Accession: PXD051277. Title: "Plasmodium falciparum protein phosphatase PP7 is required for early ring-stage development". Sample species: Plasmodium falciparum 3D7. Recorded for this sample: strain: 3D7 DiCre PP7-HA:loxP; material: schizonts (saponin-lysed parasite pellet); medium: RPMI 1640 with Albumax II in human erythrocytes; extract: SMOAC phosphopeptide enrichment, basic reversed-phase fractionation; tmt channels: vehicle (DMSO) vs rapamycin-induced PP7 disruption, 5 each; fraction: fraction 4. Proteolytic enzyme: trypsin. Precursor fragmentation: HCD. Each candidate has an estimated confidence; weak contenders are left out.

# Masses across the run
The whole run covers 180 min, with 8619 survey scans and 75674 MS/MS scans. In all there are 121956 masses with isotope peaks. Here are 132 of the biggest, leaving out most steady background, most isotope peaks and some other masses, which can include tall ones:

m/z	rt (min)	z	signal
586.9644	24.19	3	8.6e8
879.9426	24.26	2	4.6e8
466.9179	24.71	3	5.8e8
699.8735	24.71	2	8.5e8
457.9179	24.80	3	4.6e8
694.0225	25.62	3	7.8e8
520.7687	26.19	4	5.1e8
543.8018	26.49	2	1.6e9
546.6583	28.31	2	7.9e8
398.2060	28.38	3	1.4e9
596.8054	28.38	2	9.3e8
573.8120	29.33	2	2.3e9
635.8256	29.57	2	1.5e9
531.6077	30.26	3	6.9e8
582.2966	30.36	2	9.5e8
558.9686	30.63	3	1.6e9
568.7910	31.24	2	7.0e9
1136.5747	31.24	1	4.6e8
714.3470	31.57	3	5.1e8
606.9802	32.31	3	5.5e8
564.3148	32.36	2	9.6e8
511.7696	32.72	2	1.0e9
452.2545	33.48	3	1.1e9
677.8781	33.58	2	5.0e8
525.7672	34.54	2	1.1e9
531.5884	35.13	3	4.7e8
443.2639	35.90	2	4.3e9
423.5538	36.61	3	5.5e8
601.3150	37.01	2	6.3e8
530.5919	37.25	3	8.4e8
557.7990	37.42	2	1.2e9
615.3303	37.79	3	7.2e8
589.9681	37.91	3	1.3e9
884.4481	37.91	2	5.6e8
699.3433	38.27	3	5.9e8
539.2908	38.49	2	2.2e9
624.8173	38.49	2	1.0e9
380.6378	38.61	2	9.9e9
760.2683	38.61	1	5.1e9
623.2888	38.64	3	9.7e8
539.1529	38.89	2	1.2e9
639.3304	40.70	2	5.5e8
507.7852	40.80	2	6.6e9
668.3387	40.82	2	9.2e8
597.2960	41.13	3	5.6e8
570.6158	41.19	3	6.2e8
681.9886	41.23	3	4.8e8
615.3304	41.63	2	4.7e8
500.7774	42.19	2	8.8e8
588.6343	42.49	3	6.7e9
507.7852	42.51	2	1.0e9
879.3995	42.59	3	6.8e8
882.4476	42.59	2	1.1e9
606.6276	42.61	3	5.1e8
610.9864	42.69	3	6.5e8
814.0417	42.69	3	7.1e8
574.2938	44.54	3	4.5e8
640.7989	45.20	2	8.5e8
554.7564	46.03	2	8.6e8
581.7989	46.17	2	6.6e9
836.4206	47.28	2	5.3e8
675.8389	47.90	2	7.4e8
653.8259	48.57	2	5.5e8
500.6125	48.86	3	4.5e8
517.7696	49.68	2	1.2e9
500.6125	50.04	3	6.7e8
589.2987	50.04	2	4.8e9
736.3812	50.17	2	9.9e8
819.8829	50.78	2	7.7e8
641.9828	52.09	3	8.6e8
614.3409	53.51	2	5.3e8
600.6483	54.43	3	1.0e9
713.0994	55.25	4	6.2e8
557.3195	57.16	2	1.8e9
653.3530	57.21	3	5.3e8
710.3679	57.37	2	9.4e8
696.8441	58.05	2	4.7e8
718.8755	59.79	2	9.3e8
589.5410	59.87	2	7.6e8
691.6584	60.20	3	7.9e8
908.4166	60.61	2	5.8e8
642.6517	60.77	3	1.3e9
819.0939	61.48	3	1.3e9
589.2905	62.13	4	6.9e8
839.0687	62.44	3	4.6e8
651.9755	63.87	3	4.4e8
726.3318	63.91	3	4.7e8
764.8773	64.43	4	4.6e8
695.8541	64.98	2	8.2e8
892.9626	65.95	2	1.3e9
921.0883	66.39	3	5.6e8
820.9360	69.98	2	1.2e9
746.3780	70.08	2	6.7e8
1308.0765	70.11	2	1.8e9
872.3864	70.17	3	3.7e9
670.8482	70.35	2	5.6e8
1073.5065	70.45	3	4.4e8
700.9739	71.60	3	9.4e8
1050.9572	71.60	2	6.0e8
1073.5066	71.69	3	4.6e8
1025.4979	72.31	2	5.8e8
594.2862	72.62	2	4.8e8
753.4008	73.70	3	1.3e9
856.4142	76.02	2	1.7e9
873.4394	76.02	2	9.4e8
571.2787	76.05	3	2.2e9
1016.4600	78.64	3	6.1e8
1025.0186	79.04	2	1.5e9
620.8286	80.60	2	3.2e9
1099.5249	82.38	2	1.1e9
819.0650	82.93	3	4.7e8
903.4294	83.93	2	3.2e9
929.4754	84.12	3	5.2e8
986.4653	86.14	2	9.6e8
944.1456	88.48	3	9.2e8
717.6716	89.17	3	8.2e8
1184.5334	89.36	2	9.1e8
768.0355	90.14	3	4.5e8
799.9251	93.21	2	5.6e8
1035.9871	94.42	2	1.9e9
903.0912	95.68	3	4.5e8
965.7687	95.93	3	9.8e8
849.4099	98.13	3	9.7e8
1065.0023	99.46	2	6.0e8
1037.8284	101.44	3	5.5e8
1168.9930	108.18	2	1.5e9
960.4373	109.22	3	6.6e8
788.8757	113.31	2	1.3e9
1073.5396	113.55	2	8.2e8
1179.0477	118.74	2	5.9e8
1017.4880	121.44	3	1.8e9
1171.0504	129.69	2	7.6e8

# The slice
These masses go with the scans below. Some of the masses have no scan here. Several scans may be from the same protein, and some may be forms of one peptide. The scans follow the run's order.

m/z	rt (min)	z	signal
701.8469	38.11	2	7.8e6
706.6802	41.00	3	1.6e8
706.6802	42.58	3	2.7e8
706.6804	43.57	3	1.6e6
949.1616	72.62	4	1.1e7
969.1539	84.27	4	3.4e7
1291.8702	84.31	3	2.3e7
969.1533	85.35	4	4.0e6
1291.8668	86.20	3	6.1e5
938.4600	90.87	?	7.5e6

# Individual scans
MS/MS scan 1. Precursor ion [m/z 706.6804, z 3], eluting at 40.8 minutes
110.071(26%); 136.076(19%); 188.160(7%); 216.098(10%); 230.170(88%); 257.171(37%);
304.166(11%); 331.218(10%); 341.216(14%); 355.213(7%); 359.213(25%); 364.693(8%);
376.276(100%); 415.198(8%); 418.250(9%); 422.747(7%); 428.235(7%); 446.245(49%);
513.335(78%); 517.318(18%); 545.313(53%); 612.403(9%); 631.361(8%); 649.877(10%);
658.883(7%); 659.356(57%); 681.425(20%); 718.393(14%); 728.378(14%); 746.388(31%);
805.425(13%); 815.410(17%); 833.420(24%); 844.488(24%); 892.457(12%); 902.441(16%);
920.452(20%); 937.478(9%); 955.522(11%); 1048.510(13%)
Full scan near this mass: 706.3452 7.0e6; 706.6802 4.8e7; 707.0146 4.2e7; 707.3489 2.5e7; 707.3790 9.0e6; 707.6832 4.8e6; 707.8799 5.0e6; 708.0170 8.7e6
First choice: [+229.1629]-ESVNSSSQQYS[+79.9663]VHK[+229.1629]
Confidence: almost certain, 99%
From: Glideosome-associated protein 40, putative (PF3D7_0515700, Q8I3V1)
Matched peaks: y1 at 376.276; y2 at 513.335; y2(2+) at 257.171; y3 at 612.403; b1 at 359.213; b2 at 446.245; b3 at 545.313; b4 at 659.356; b5 at 746.388; b6 at 833.420; b7 at 920.452; b8 at 1048.510; y4-98 at 681.425; y4-98(2+) at 341.216; y5-98 at 844.488; y5-98(2+) at 422.747; b2-18 at 428.235; b5-18 at 728.378; b6-18 at 815.410; b7-18 at 902.441; a1 at 331.218; a2 at 418.250; a3 at 517.318; a4 at 631.361; a5 at 718.393; a6 at 805.425; a7 at 892.457; internal-SQ at 216.098; immonium H at 110.071; immonium Y at 136.076; whole tag at 230.170

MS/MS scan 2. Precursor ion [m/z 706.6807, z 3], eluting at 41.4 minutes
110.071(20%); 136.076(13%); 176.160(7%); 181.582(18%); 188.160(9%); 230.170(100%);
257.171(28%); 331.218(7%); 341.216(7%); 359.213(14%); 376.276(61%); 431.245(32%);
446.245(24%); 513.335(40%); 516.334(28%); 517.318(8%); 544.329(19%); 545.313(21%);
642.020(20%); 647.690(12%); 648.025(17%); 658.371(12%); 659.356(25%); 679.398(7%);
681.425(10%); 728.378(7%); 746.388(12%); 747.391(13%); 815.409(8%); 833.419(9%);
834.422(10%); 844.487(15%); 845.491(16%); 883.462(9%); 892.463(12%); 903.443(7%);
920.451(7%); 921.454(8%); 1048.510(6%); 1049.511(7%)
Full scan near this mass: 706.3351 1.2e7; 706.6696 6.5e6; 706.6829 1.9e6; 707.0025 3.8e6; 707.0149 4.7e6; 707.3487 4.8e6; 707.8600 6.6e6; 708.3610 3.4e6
The same precursor as scan 1. The peaks in common include scan 1's b4, b5, b6, b7, b8, y1, y2 and y2(2+).
First choice: [+229.1629]-ESVNSSSQQYS[+79.9663]VHK[+229.1629]
Confidence: almost certain, 99%
From: Glideosome-associated protein 40, putative (PF3D7_0515700, Q8I3V1)
Matched peaks: y1 at 376.276; y2 at 513.335; y2(2+) at 257.171; b1 at 359.213; b2 at 446.245; b3 at 545.313; b4 at 659.356; b5 at 746.388; b6 at 833.419; b7 at 920.451; b8 at 1048.510; y4-98 at 681.425; y4-98(2+) at 341.216; y5-98 at 844.487; b5-18 at 728.378; b6-18 at 815.409; a1 at 331.218; a3 at 517.318; a7 at 892.463; immonium H at 110.071; immonium Y at 136.076; whole tag at 230.170; y5-98+i at 845.491; b7+i at 921.454; b8+i at 1049.511

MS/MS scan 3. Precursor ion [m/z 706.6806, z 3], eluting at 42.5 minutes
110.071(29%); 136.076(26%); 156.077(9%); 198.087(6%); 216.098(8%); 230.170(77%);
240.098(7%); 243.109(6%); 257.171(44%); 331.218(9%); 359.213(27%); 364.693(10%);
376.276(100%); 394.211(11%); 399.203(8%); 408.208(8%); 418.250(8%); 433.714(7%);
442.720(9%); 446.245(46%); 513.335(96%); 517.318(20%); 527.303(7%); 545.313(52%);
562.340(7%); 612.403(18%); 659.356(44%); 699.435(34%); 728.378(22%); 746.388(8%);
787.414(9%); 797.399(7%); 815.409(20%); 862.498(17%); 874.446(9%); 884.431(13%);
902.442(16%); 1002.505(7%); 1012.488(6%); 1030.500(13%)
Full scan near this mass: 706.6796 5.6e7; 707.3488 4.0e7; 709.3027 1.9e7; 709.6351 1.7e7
The same precursor as scan 2. A modification may sit on another residue here, which would move the fragments between the two sites. Shared peaks include that scan's b1, b2, b3, b4, b5, y1, y2 and y2(2+).
First choice: [+229.1629]-ESVNSS[+79.9663]SQQYSVHK[+229.1629]
Confidence: about even, 50%
Could also be: [+229.1629]-ESVNSSS[+79.9663]QQYSVHK[+229.1629] - about even, 40%; [+229.1629]-ESVNS[+79.9663]SSQQYSVHK[+229.1629] - less likely, 5%
From: Glideosome-associated protein 40, putative (PF3D7_0515700, Q8I3V1)
Matched peaks for the leading candidate: y1 at 376.276; y2 at 513.335; y2(2+) at 257.171; y3 at 612.403; y4 at 699.435; y5 at 862.498; b1 at 359.213; b2 at 446.245; b3 at 545.313; b4 at 659.356; b5 at 746.388; b3-18 at 527.303; b5-18 at 728.378; b6-98 at 815.409; b7-98 at 902.442; b8-98 at 1030.500; a1 at 331.218; a2 at 418.250; a3 at 517.318; internal-SQ-18 at 198.087; internal-SQ at 216.098; immonium H at 110.071; immonium Y at 136.076; whole tag at 230.170

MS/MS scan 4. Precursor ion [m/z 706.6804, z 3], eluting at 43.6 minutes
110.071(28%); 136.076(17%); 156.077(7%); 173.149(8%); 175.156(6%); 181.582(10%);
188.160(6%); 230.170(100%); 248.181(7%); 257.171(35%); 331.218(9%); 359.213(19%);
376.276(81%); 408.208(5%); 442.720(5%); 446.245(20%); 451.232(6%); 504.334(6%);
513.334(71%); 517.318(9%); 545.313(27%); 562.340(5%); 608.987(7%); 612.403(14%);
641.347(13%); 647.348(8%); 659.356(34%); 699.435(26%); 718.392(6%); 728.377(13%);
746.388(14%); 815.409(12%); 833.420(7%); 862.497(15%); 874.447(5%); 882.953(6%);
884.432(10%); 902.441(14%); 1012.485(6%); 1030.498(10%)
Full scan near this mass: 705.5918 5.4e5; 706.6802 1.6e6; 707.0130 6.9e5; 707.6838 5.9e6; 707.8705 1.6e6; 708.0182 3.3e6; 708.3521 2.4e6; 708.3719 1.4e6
Same precursor as scan 1, but 3 min later. A modification may sit on another residue here, which would move the fragments between the two sites. Shared peaks include that scan's b3, b4, b5, b6, y1, y2, y2(2+) and y3.
First choice: [+229.1629]-ESVNSSS[+79.9663]QQYSVHK[+229.1629]
Confidence: more likely than not, 80%
Could also be: [+229.1629]-ESVNSS[+79.9663]SQQYSVHK[+229.1629] - less likely, 15%
From: Glideosome-associated protein 40, putative (PF3D7_0515700, Q8I3V1)
Matched peaks for the leading candidate: y1 at 376.276; y2 at 513.334; y2(2+) at 257.171; y3 at 612.403; y4 at 699.435; y5 at 862.497; b1 at 359.213; b2 at 446.245; b3 at 545.313; b4 at 659.356; b5 at 746.388; b6 at 833.420; b4-18 at 641.347; b5-18 at 728.377; b6-18 at 815.409; b7-98 at 902.441; b8-98 at 1030.498; a1 at 331.218; a3 at 517.318; a5 at 718.392; immonium H at 110.071; immonium Y at 136.076; whole tag at 230.170

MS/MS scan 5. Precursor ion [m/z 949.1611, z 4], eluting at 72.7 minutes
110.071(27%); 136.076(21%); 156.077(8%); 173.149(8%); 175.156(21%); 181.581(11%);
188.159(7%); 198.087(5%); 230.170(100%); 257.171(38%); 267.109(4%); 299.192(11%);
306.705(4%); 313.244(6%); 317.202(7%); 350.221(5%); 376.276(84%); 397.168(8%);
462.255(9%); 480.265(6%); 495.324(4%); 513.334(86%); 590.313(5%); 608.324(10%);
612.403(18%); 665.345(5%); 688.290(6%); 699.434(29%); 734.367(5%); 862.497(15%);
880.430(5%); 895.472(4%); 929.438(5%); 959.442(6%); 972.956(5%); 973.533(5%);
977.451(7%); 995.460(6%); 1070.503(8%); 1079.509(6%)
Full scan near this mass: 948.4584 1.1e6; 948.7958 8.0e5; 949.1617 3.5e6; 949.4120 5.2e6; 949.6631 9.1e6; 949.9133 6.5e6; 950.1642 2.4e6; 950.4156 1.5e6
First choice: [+229.1629]-SYQGSQDYDDK[+229.1629]ES[+79.9663]VNS[+79.9663]S[+79.9663]SQQYSVHK[+229.1629]
Confidence: less likely, 10%
Could also be: [+229.1629]-SYQGSQDY[+79.9663]DDK[+229.1629]ES[+79.9663]VNS[+79.9663]SSQQYSVHK[+229.1629] - less likely, 10%; [+229.1629]-SYQGSQDYDDK[+229.1629]ES[+79.9663]VNS[+79.9663]SS[+79.9663]QQYSVHK[+229.1629] - less likely, 10%; [+229.1629]-SYQGSQDYDDK[+229.1629]ES[+79.9663]VNSS[+79.9663]S[+79.9663]QQYSVHK[+229.1629] - less likely, 5%
From: Glideosome-associated protein 40, putative (PF3D7_0515700, Q8I3V1), if the peptide is right
Matched peaks for the leading candidate: y1 at 376.276; y2 at 513.334; y2(2+) at 257.171; y3 at 612.403; y3(2+) at 306.705; y4 at 699.434; y4(2+) at 350.221; y5 at 862.497; b1 at 317.202; b2 at 480.265; b3 at 608.324; b4 at 665.345; b6 at 880.430; b7 at 995.460; y2-18 at 495.324; y6-17 at 973.533; b2-18 at 462.255; b3-18 at 590.313; b5-18 at 734.367; b7-18 at 977.451; b12-17(2+) at 929.438; immonium H at 110.071; immonium Y at 136.076; whole tag at 230.170

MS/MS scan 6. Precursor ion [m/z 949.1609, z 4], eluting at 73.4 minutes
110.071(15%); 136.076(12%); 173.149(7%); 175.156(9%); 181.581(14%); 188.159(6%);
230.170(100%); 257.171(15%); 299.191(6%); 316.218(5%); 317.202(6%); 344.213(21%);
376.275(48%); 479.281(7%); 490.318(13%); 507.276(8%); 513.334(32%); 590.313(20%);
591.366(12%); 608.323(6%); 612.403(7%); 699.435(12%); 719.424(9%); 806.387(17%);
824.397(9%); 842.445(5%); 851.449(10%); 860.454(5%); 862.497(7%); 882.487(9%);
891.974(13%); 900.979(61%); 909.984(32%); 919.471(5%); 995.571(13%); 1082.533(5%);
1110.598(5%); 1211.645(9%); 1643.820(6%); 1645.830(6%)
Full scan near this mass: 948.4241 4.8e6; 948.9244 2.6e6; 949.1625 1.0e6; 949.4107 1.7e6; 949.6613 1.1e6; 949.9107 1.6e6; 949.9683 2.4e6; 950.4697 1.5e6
First choice: [+229.1629]-SYQGS[+79.9663]QDYDDK[+229.1629]ES[+79.9663]VNSSS[+79.9663]QQYSVHK[+229.1629]
Confidence: less likely, 5%
Could also be: [+229.1629]-SYQGS[+79.9663]QDYDDK[+229.1629]ES[+79.9663]VNS[+79.9663]SSQQYSVHK[+229.1629] - less likely, 5%; [+229.1629]-SYQGS[+79.9663]QDYDDK[+229.1629]ESVNS[+79.9663]SS[+79.9663]QQYSVHK[+229.1629] - less likely, 5%; [+229.1629]-SYQGS[+79.9663]QDYDDK[+229.1629]ESVNSS[+79.9663]S[+79.9663]QQYSVHK[+229.1629] - less likely, 5%
From: Glideosome-associated protein 40, putative (PF3D7_0515700, Q8I3V1), if the peptide is right
Matched peaks for the leading candidate: y1 at 376.275; y2 at 513.334; y2(2+) at 257.171; y3 at 612.403; y4 at 699.435; y5 at 862.497; b1 at 317.202; b3 at 608.323; b3-18 at 590.313; immonium H at 110.071; immonium Y at 136.076; whole tag at 230.170

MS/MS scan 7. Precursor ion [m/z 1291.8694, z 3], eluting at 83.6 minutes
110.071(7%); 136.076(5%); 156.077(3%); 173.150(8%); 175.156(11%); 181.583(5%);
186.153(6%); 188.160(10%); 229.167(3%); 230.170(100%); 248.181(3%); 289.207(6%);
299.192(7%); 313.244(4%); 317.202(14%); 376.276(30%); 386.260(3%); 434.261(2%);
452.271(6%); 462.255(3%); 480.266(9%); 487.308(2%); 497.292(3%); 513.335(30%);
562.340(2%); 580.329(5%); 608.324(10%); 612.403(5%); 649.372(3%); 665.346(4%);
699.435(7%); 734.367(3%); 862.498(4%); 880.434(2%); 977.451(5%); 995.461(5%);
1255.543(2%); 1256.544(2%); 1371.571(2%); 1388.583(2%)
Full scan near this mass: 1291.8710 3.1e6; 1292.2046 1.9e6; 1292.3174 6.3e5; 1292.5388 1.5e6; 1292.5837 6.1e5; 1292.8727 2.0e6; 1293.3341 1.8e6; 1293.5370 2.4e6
Relative to scan 1, the neutral mass is about 1755.57 Da heavier. The peaks in common include scan 1's y1, y2 and y3.
First choice: [+229.1629]-SYQGSQDYDDK[+229.1629]ES[+79.9663]VNS[+79.9663]S[+79.9663]S[+79.9663]QQYSVHK[+229.1629]
Confidence: more likely than not, 75%
From: Glideosome-associated protein 40, putative (PF3D7_0515700, Q8I3V1), if the peptide is right
Matched peaks: y1 at 376.276; y2 at 513.335; y3 at 612.403; y4 at 699.435; y5 at 862.498; b1 at 317.202; b2 at 480.266; b3 at 608.324; b4 at 665.346; b6 at 880.434; b7 at 995.461; b10 at 1388.583; b2-18 at 462.255; b5-18 at 734.367; b7-18 at 977.451; b9-18 at 1255.543; a1 at 289.207; a2 at 452.271; a3 at 580.329; internal-K[+229.1629]E at 487.308; immonium H at 110.071; immonium Y at 136.076; whole tag at 230.170; b9-18+i at 1256.544

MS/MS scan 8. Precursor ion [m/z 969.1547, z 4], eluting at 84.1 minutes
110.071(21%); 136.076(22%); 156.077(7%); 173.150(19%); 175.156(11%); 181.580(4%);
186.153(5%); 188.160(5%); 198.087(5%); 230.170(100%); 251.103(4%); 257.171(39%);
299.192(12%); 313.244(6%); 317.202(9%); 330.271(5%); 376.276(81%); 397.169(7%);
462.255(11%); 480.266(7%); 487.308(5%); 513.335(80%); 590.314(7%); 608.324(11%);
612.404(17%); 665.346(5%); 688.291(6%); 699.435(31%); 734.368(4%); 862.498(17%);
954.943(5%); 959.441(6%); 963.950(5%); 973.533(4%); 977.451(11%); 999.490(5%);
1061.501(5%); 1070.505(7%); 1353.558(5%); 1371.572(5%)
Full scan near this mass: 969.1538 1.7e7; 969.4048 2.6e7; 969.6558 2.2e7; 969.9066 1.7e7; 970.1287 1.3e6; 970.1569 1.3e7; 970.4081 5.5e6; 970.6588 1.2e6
First choice: [+229.1629]-SYQGS[+79.9663]QDYDDK[+229.1629]ES[+79.9663]VNS[+79.9663]S[+79.9663]SQQYSVHK[+229.1629]
Confidence: less likely, 30%
Could also be: [+229.1629]-SYQGS[+79.9663]QDY[+79.9663]DDK[+229.1629]ES[+79.9663]VNS[+79.9663]SSQQYSVHK[+229.1629] - less likely, 20%; [+229.1629]-SYQGS[+79.9663]QDY[+79.9663]DDK[+229.1629]ES[+79.9663]VNSS[+79.9663]SQQYSVHK[+229.1629] - less likely, 15%; [+229.1629]-SYQGS[+79.9663]QDY[+79.9663]DDK[+229.1629]ESVNS[+79.9663]S[+79.9663]SQQYSVHK[+229.1629] - less likely, 15%
From: Glideosome-associated protein 40, putative (PF3D7_0515700, Q8I3V1)
Matched peaks for the leading candidate: y1 at 376.276; y2 at 513.335; y2(2+) at 257.171; y3 at 612.404; y4 at 699.435; y5 at 862.498; b1 at 317.202; b2 at 480.266; b3 at 608.324; b4 at 665.346; y6-17 at 973.533; b2-18 at 462.255; b3-18 at 590.314; b5-98 at 734.368; b7-98 at 977.451; internal-YS at 251.103; internal-K[+229.1629]E at 487.308; immonium H at 110.071; immonium Y at 136.076; whole tag at 230.170

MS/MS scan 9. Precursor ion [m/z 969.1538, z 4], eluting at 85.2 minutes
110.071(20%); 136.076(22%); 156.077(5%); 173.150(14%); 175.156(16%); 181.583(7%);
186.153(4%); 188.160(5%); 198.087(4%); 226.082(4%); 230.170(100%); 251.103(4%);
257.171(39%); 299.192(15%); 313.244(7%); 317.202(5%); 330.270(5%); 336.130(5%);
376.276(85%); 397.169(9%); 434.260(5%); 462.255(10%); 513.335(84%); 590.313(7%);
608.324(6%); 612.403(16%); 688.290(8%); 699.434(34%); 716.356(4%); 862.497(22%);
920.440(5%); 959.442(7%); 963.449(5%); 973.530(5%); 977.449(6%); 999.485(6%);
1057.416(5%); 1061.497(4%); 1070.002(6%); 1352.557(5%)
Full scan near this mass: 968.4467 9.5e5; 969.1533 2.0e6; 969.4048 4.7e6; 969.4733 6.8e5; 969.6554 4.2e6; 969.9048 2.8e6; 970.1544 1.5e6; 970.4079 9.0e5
First choice: [+229.1629]-S[+79.9663]YQGSQDYDDK[+229.1629]ES[+79.9663]VNS[+79.9663]S[+79.9663]SQQYSVHK[+229.1629]
Confidence: less likely, 25%
Could also be: [+229.1629]-S[+79.9663]YQGSQDY[+79.9663]DDK[+229.1629]ES[+79.9663]VNS[+79.9663]SSQQYSVHK[+229.1629] - less likely, 20%; [+229.1629]-S[+79.9663]YQGSQDY[+79.9663]DDK[+229.1629]ES[+79.9663]VNSS[+79.9663]SQQYSVHK[+229.1629] - less likely, 20%; [+229.1629]-S[+79.9663]YQGSQDY[+79.9663]DDK[+229.1629]ESVNS[+79.9663]S[+79.9663]SQQYSVHK[+229.1629] - less likely, 20%
From: Glideosome-associated protein 40, putative (PF3D7_0515700, Q8I3V1)
Matched peaks for the leading candidate: y1 at 376.276; y2 at 513.335; y2(2+) at 257.171; y3 at 612.403; y4 at 699.434; y5 at 862.497; b1 at 397.169; b3 at 688.290; y6-17 at 973.530; b2-98 at 462.255; b3-98 at 590.313; b7-98 at 977.449; b7-18 at 1057.416; internal-YS at 251.103; immonium H at 110.071; immonium Y at 136.076; whole tag at 230.170

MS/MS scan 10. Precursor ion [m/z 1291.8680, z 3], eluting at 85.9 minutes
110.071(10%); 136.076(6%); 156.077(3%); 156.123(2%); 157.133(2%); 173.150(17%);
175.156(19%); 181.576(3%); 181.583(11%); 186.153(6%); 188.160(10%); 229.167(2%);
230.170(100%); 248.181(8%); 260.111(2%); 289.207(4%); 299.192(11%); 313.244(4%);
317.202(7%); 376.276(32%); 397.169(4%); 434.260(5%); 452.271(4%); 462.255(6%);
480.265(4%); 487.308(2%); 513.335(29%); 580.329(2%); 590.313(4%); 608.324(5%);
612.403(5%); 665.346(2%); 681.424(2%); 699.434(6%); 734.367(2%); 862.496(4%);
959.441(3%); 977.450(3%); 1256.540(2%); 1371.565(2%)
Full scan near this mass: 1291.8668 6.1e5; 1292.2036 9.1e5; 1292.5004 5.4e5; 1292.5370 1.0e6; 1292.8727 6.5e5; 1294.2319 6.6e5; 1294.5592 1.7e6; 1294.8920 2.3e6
First choice: [+229.1629]-SYQGS[+79.9663]QDYDDK[+229.1629]ES[+79.9663]VNSS[+79.9663]S[+79.9663]QQYSVHK[+229.1629]
Confidence: less likely, 20%
Could also be: [+229.1629]-SYQGS[+79.9663]QDYDDK[+229.1629]ES[+79.9663]VNS[+79.9663]SS[+79.9663]QQYSVHK[+229.1629] - less likely, 20%; [+229.1629]-SYQGS[+79.9663]QDYDDK[+229.1629]ESVNS[+79.9663]S[+79.9663]S[+79.9663]QQYSVHK[+229.1629] - less likely, 20%; [+229.1629]-SYQGS[+79.9663]QDYDDK[+229.1629]ES[+79.9663]VNS[+79.9663]S[+79.9663]SQQYSVHK[+229.1629] - less likely, 20%
From: Glideosome-associated protein 40, putative (PF3D7_0515700, Q8I3V1), if the peptide is right
Matched peaks for the leading candidate: y1 at 376.276; y2 at 513.335; y3 at 612.403; y4 at 699.434; y5 at 862.496; b1 at 317.202; b2 at 480.265; b3 at 608.324; b4 at 665.346; y4-18 at 681.424; b2-18 at 462.255; b3-18 at 590.313; b5-98 at 734.367; b7-98 at 977.450; a1 at 289.207; a2 at 452.271; a3 at 580.329; immonium H at 110.071; immonium Y at 136.076; whole tag at 230.170

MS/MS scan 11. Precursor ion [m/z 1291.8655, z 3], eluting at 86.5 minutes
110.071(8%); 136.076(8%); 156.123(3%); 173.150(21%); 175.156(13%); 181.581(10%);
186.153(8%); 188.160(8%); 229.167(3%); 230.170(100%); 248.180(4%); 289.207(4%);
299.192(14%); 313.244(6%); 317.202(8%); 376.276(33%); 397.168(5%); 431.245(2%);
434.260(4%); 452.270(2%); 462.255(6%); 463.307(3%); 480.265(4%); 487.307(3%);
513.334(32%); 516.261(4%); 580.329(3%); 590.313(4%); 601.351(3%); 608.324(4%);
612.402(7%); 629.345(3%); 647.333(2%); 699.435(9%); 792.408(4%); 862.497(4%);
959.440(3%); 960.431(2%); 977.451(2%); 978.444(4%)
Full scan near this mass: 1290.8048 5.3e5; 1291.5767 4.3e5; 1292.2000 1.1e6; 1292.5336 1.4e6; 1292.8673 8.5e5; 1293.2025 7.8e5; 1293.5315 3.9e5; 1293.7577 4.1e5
First choice: [+229.1629]-S[+79.9663]YQGSQDYDDK[+229.1629]ES[+79.9663]VNS[+79.9663]S[+79.9663]SQQYSVHK[+229.1629]
Confidence: less likely, 15%
Could also be: [+229.1629]-SYQGS[+79.9663]QDYDDK[+229.1629]ES[+79.9663]VNSS[+79.9663]S[+79.9663]QQYSVHK[+229.1629] - less likely, 10%; [+229.1629]-SYQGS[+79.9663]QDYDDK[+229.1629]ES[+79.9663]VNS[+79.9663]SS[+79.9663]QQYSVHK[+229.1629] - less likely, 10%; [+229.1629]-SYQGS[+79.9663]QDYDDK[+229.1629]ESVNS[+79.9663]S[+79.9663]S[+79.9663]QQYSVHK[+229.1629] - less likely, 10%
From: Glideosome-associated protein 40, putative (PF3D7_0515700, Q8I3V1), if the peptide is right
Matched peaks for the leading candidate: y1 at 376.276; y2 at 513.334; y3 at 612.402; y4 at 699.435; y5 at 862.497; b1 at 397.168; b2-98 at 462.255; b3-98 at 590.313; b4-98 at 647.333; b7-98 at 977.451; immonium H at 110.071; immonium Y at 136.076; whole tag at 230.170

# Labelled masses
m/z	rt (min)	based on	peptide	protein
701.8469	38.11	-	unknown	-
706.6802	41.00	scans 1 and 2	[+229.1629]-ESVNSSSQQYS[+79.9663]VHK[+229.1629]	Glideosome-associated protein 40, putative (Q8I3V1)
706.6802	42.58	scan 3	[+229.1629]-ESVNSS[+79.9663]SQQYSVHK[+229.1629] (site uncertain)	Glideosome-associated protein 40, putative (Q8I3V1)
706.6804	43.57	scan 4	[+229.1629]-ESVNSSS[+79.9663]QQYSVHK[+229.1629] (site uncertain)	Glideosome-associated protein 40, putative (Q8I3V1)
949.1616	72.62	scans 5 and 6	[+229.1629]-SYQGSQDYDDK[+229.1629]ES[+79.9663]VNS[+79.9663]S[+79.9663]SQQYSVHK[+229.1629] (only a guess)	Glideosome-associated protein 40, putative (Q8I3V1), if the peptide is right
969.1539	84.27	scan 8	[+229.1629]-SYQGS[+79.9663]QDYDDK[+229.1629]ES[+79.9663]VNS[+79.9663]S[+79.9663]SQQYSVHK[+229.1629] (site uncertain)	Glideosome-associated protein 40, putative (Q8I3V1)
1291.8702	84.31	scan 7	[+229.1629]-SYQGSQDYDDK[+229.1629]ES[+79.9663]VNS[+79.9663]S[+79.9663]S[+79.9663]QQYSVHK[+229.1629] (uncertain)	Glideosome-associated protein 40, putative (Q8I3V1), if the peptide is right
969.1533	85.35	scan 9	[+229.1629]-S[+79.9663]YQGSQDYDDK[+229.1629]ES[+79.9663]VNS[+79.9663]S[+79.9663]SQQYSVHK[+229.1629] (site uncertain)	Glideosome-associated protein 40, putative (Q8I3V1)
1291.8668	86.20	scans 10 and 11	[+229.1629]-SYQGS[+79.9663]QDYDDK[+229.1629]ES[+79.9663]VNSS[+79.9663]S[+79.9663]QQYSVHK[+229.1629] (only a guess)	Glideosome-associated protein 40, putative (Q8I3V1), if the peptide is right
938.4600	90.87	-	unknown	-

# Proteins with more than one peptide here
- Scans 1, 2, 3, 4, 8 and 9: 2 peptides of Glideosome-associated protein 40, putative (PF3D7_0515700, Q8I3V1). These scans cover residues 378-402 of its 456 residues. Scans 5, 6, 7, 10 and 11 may belong here too.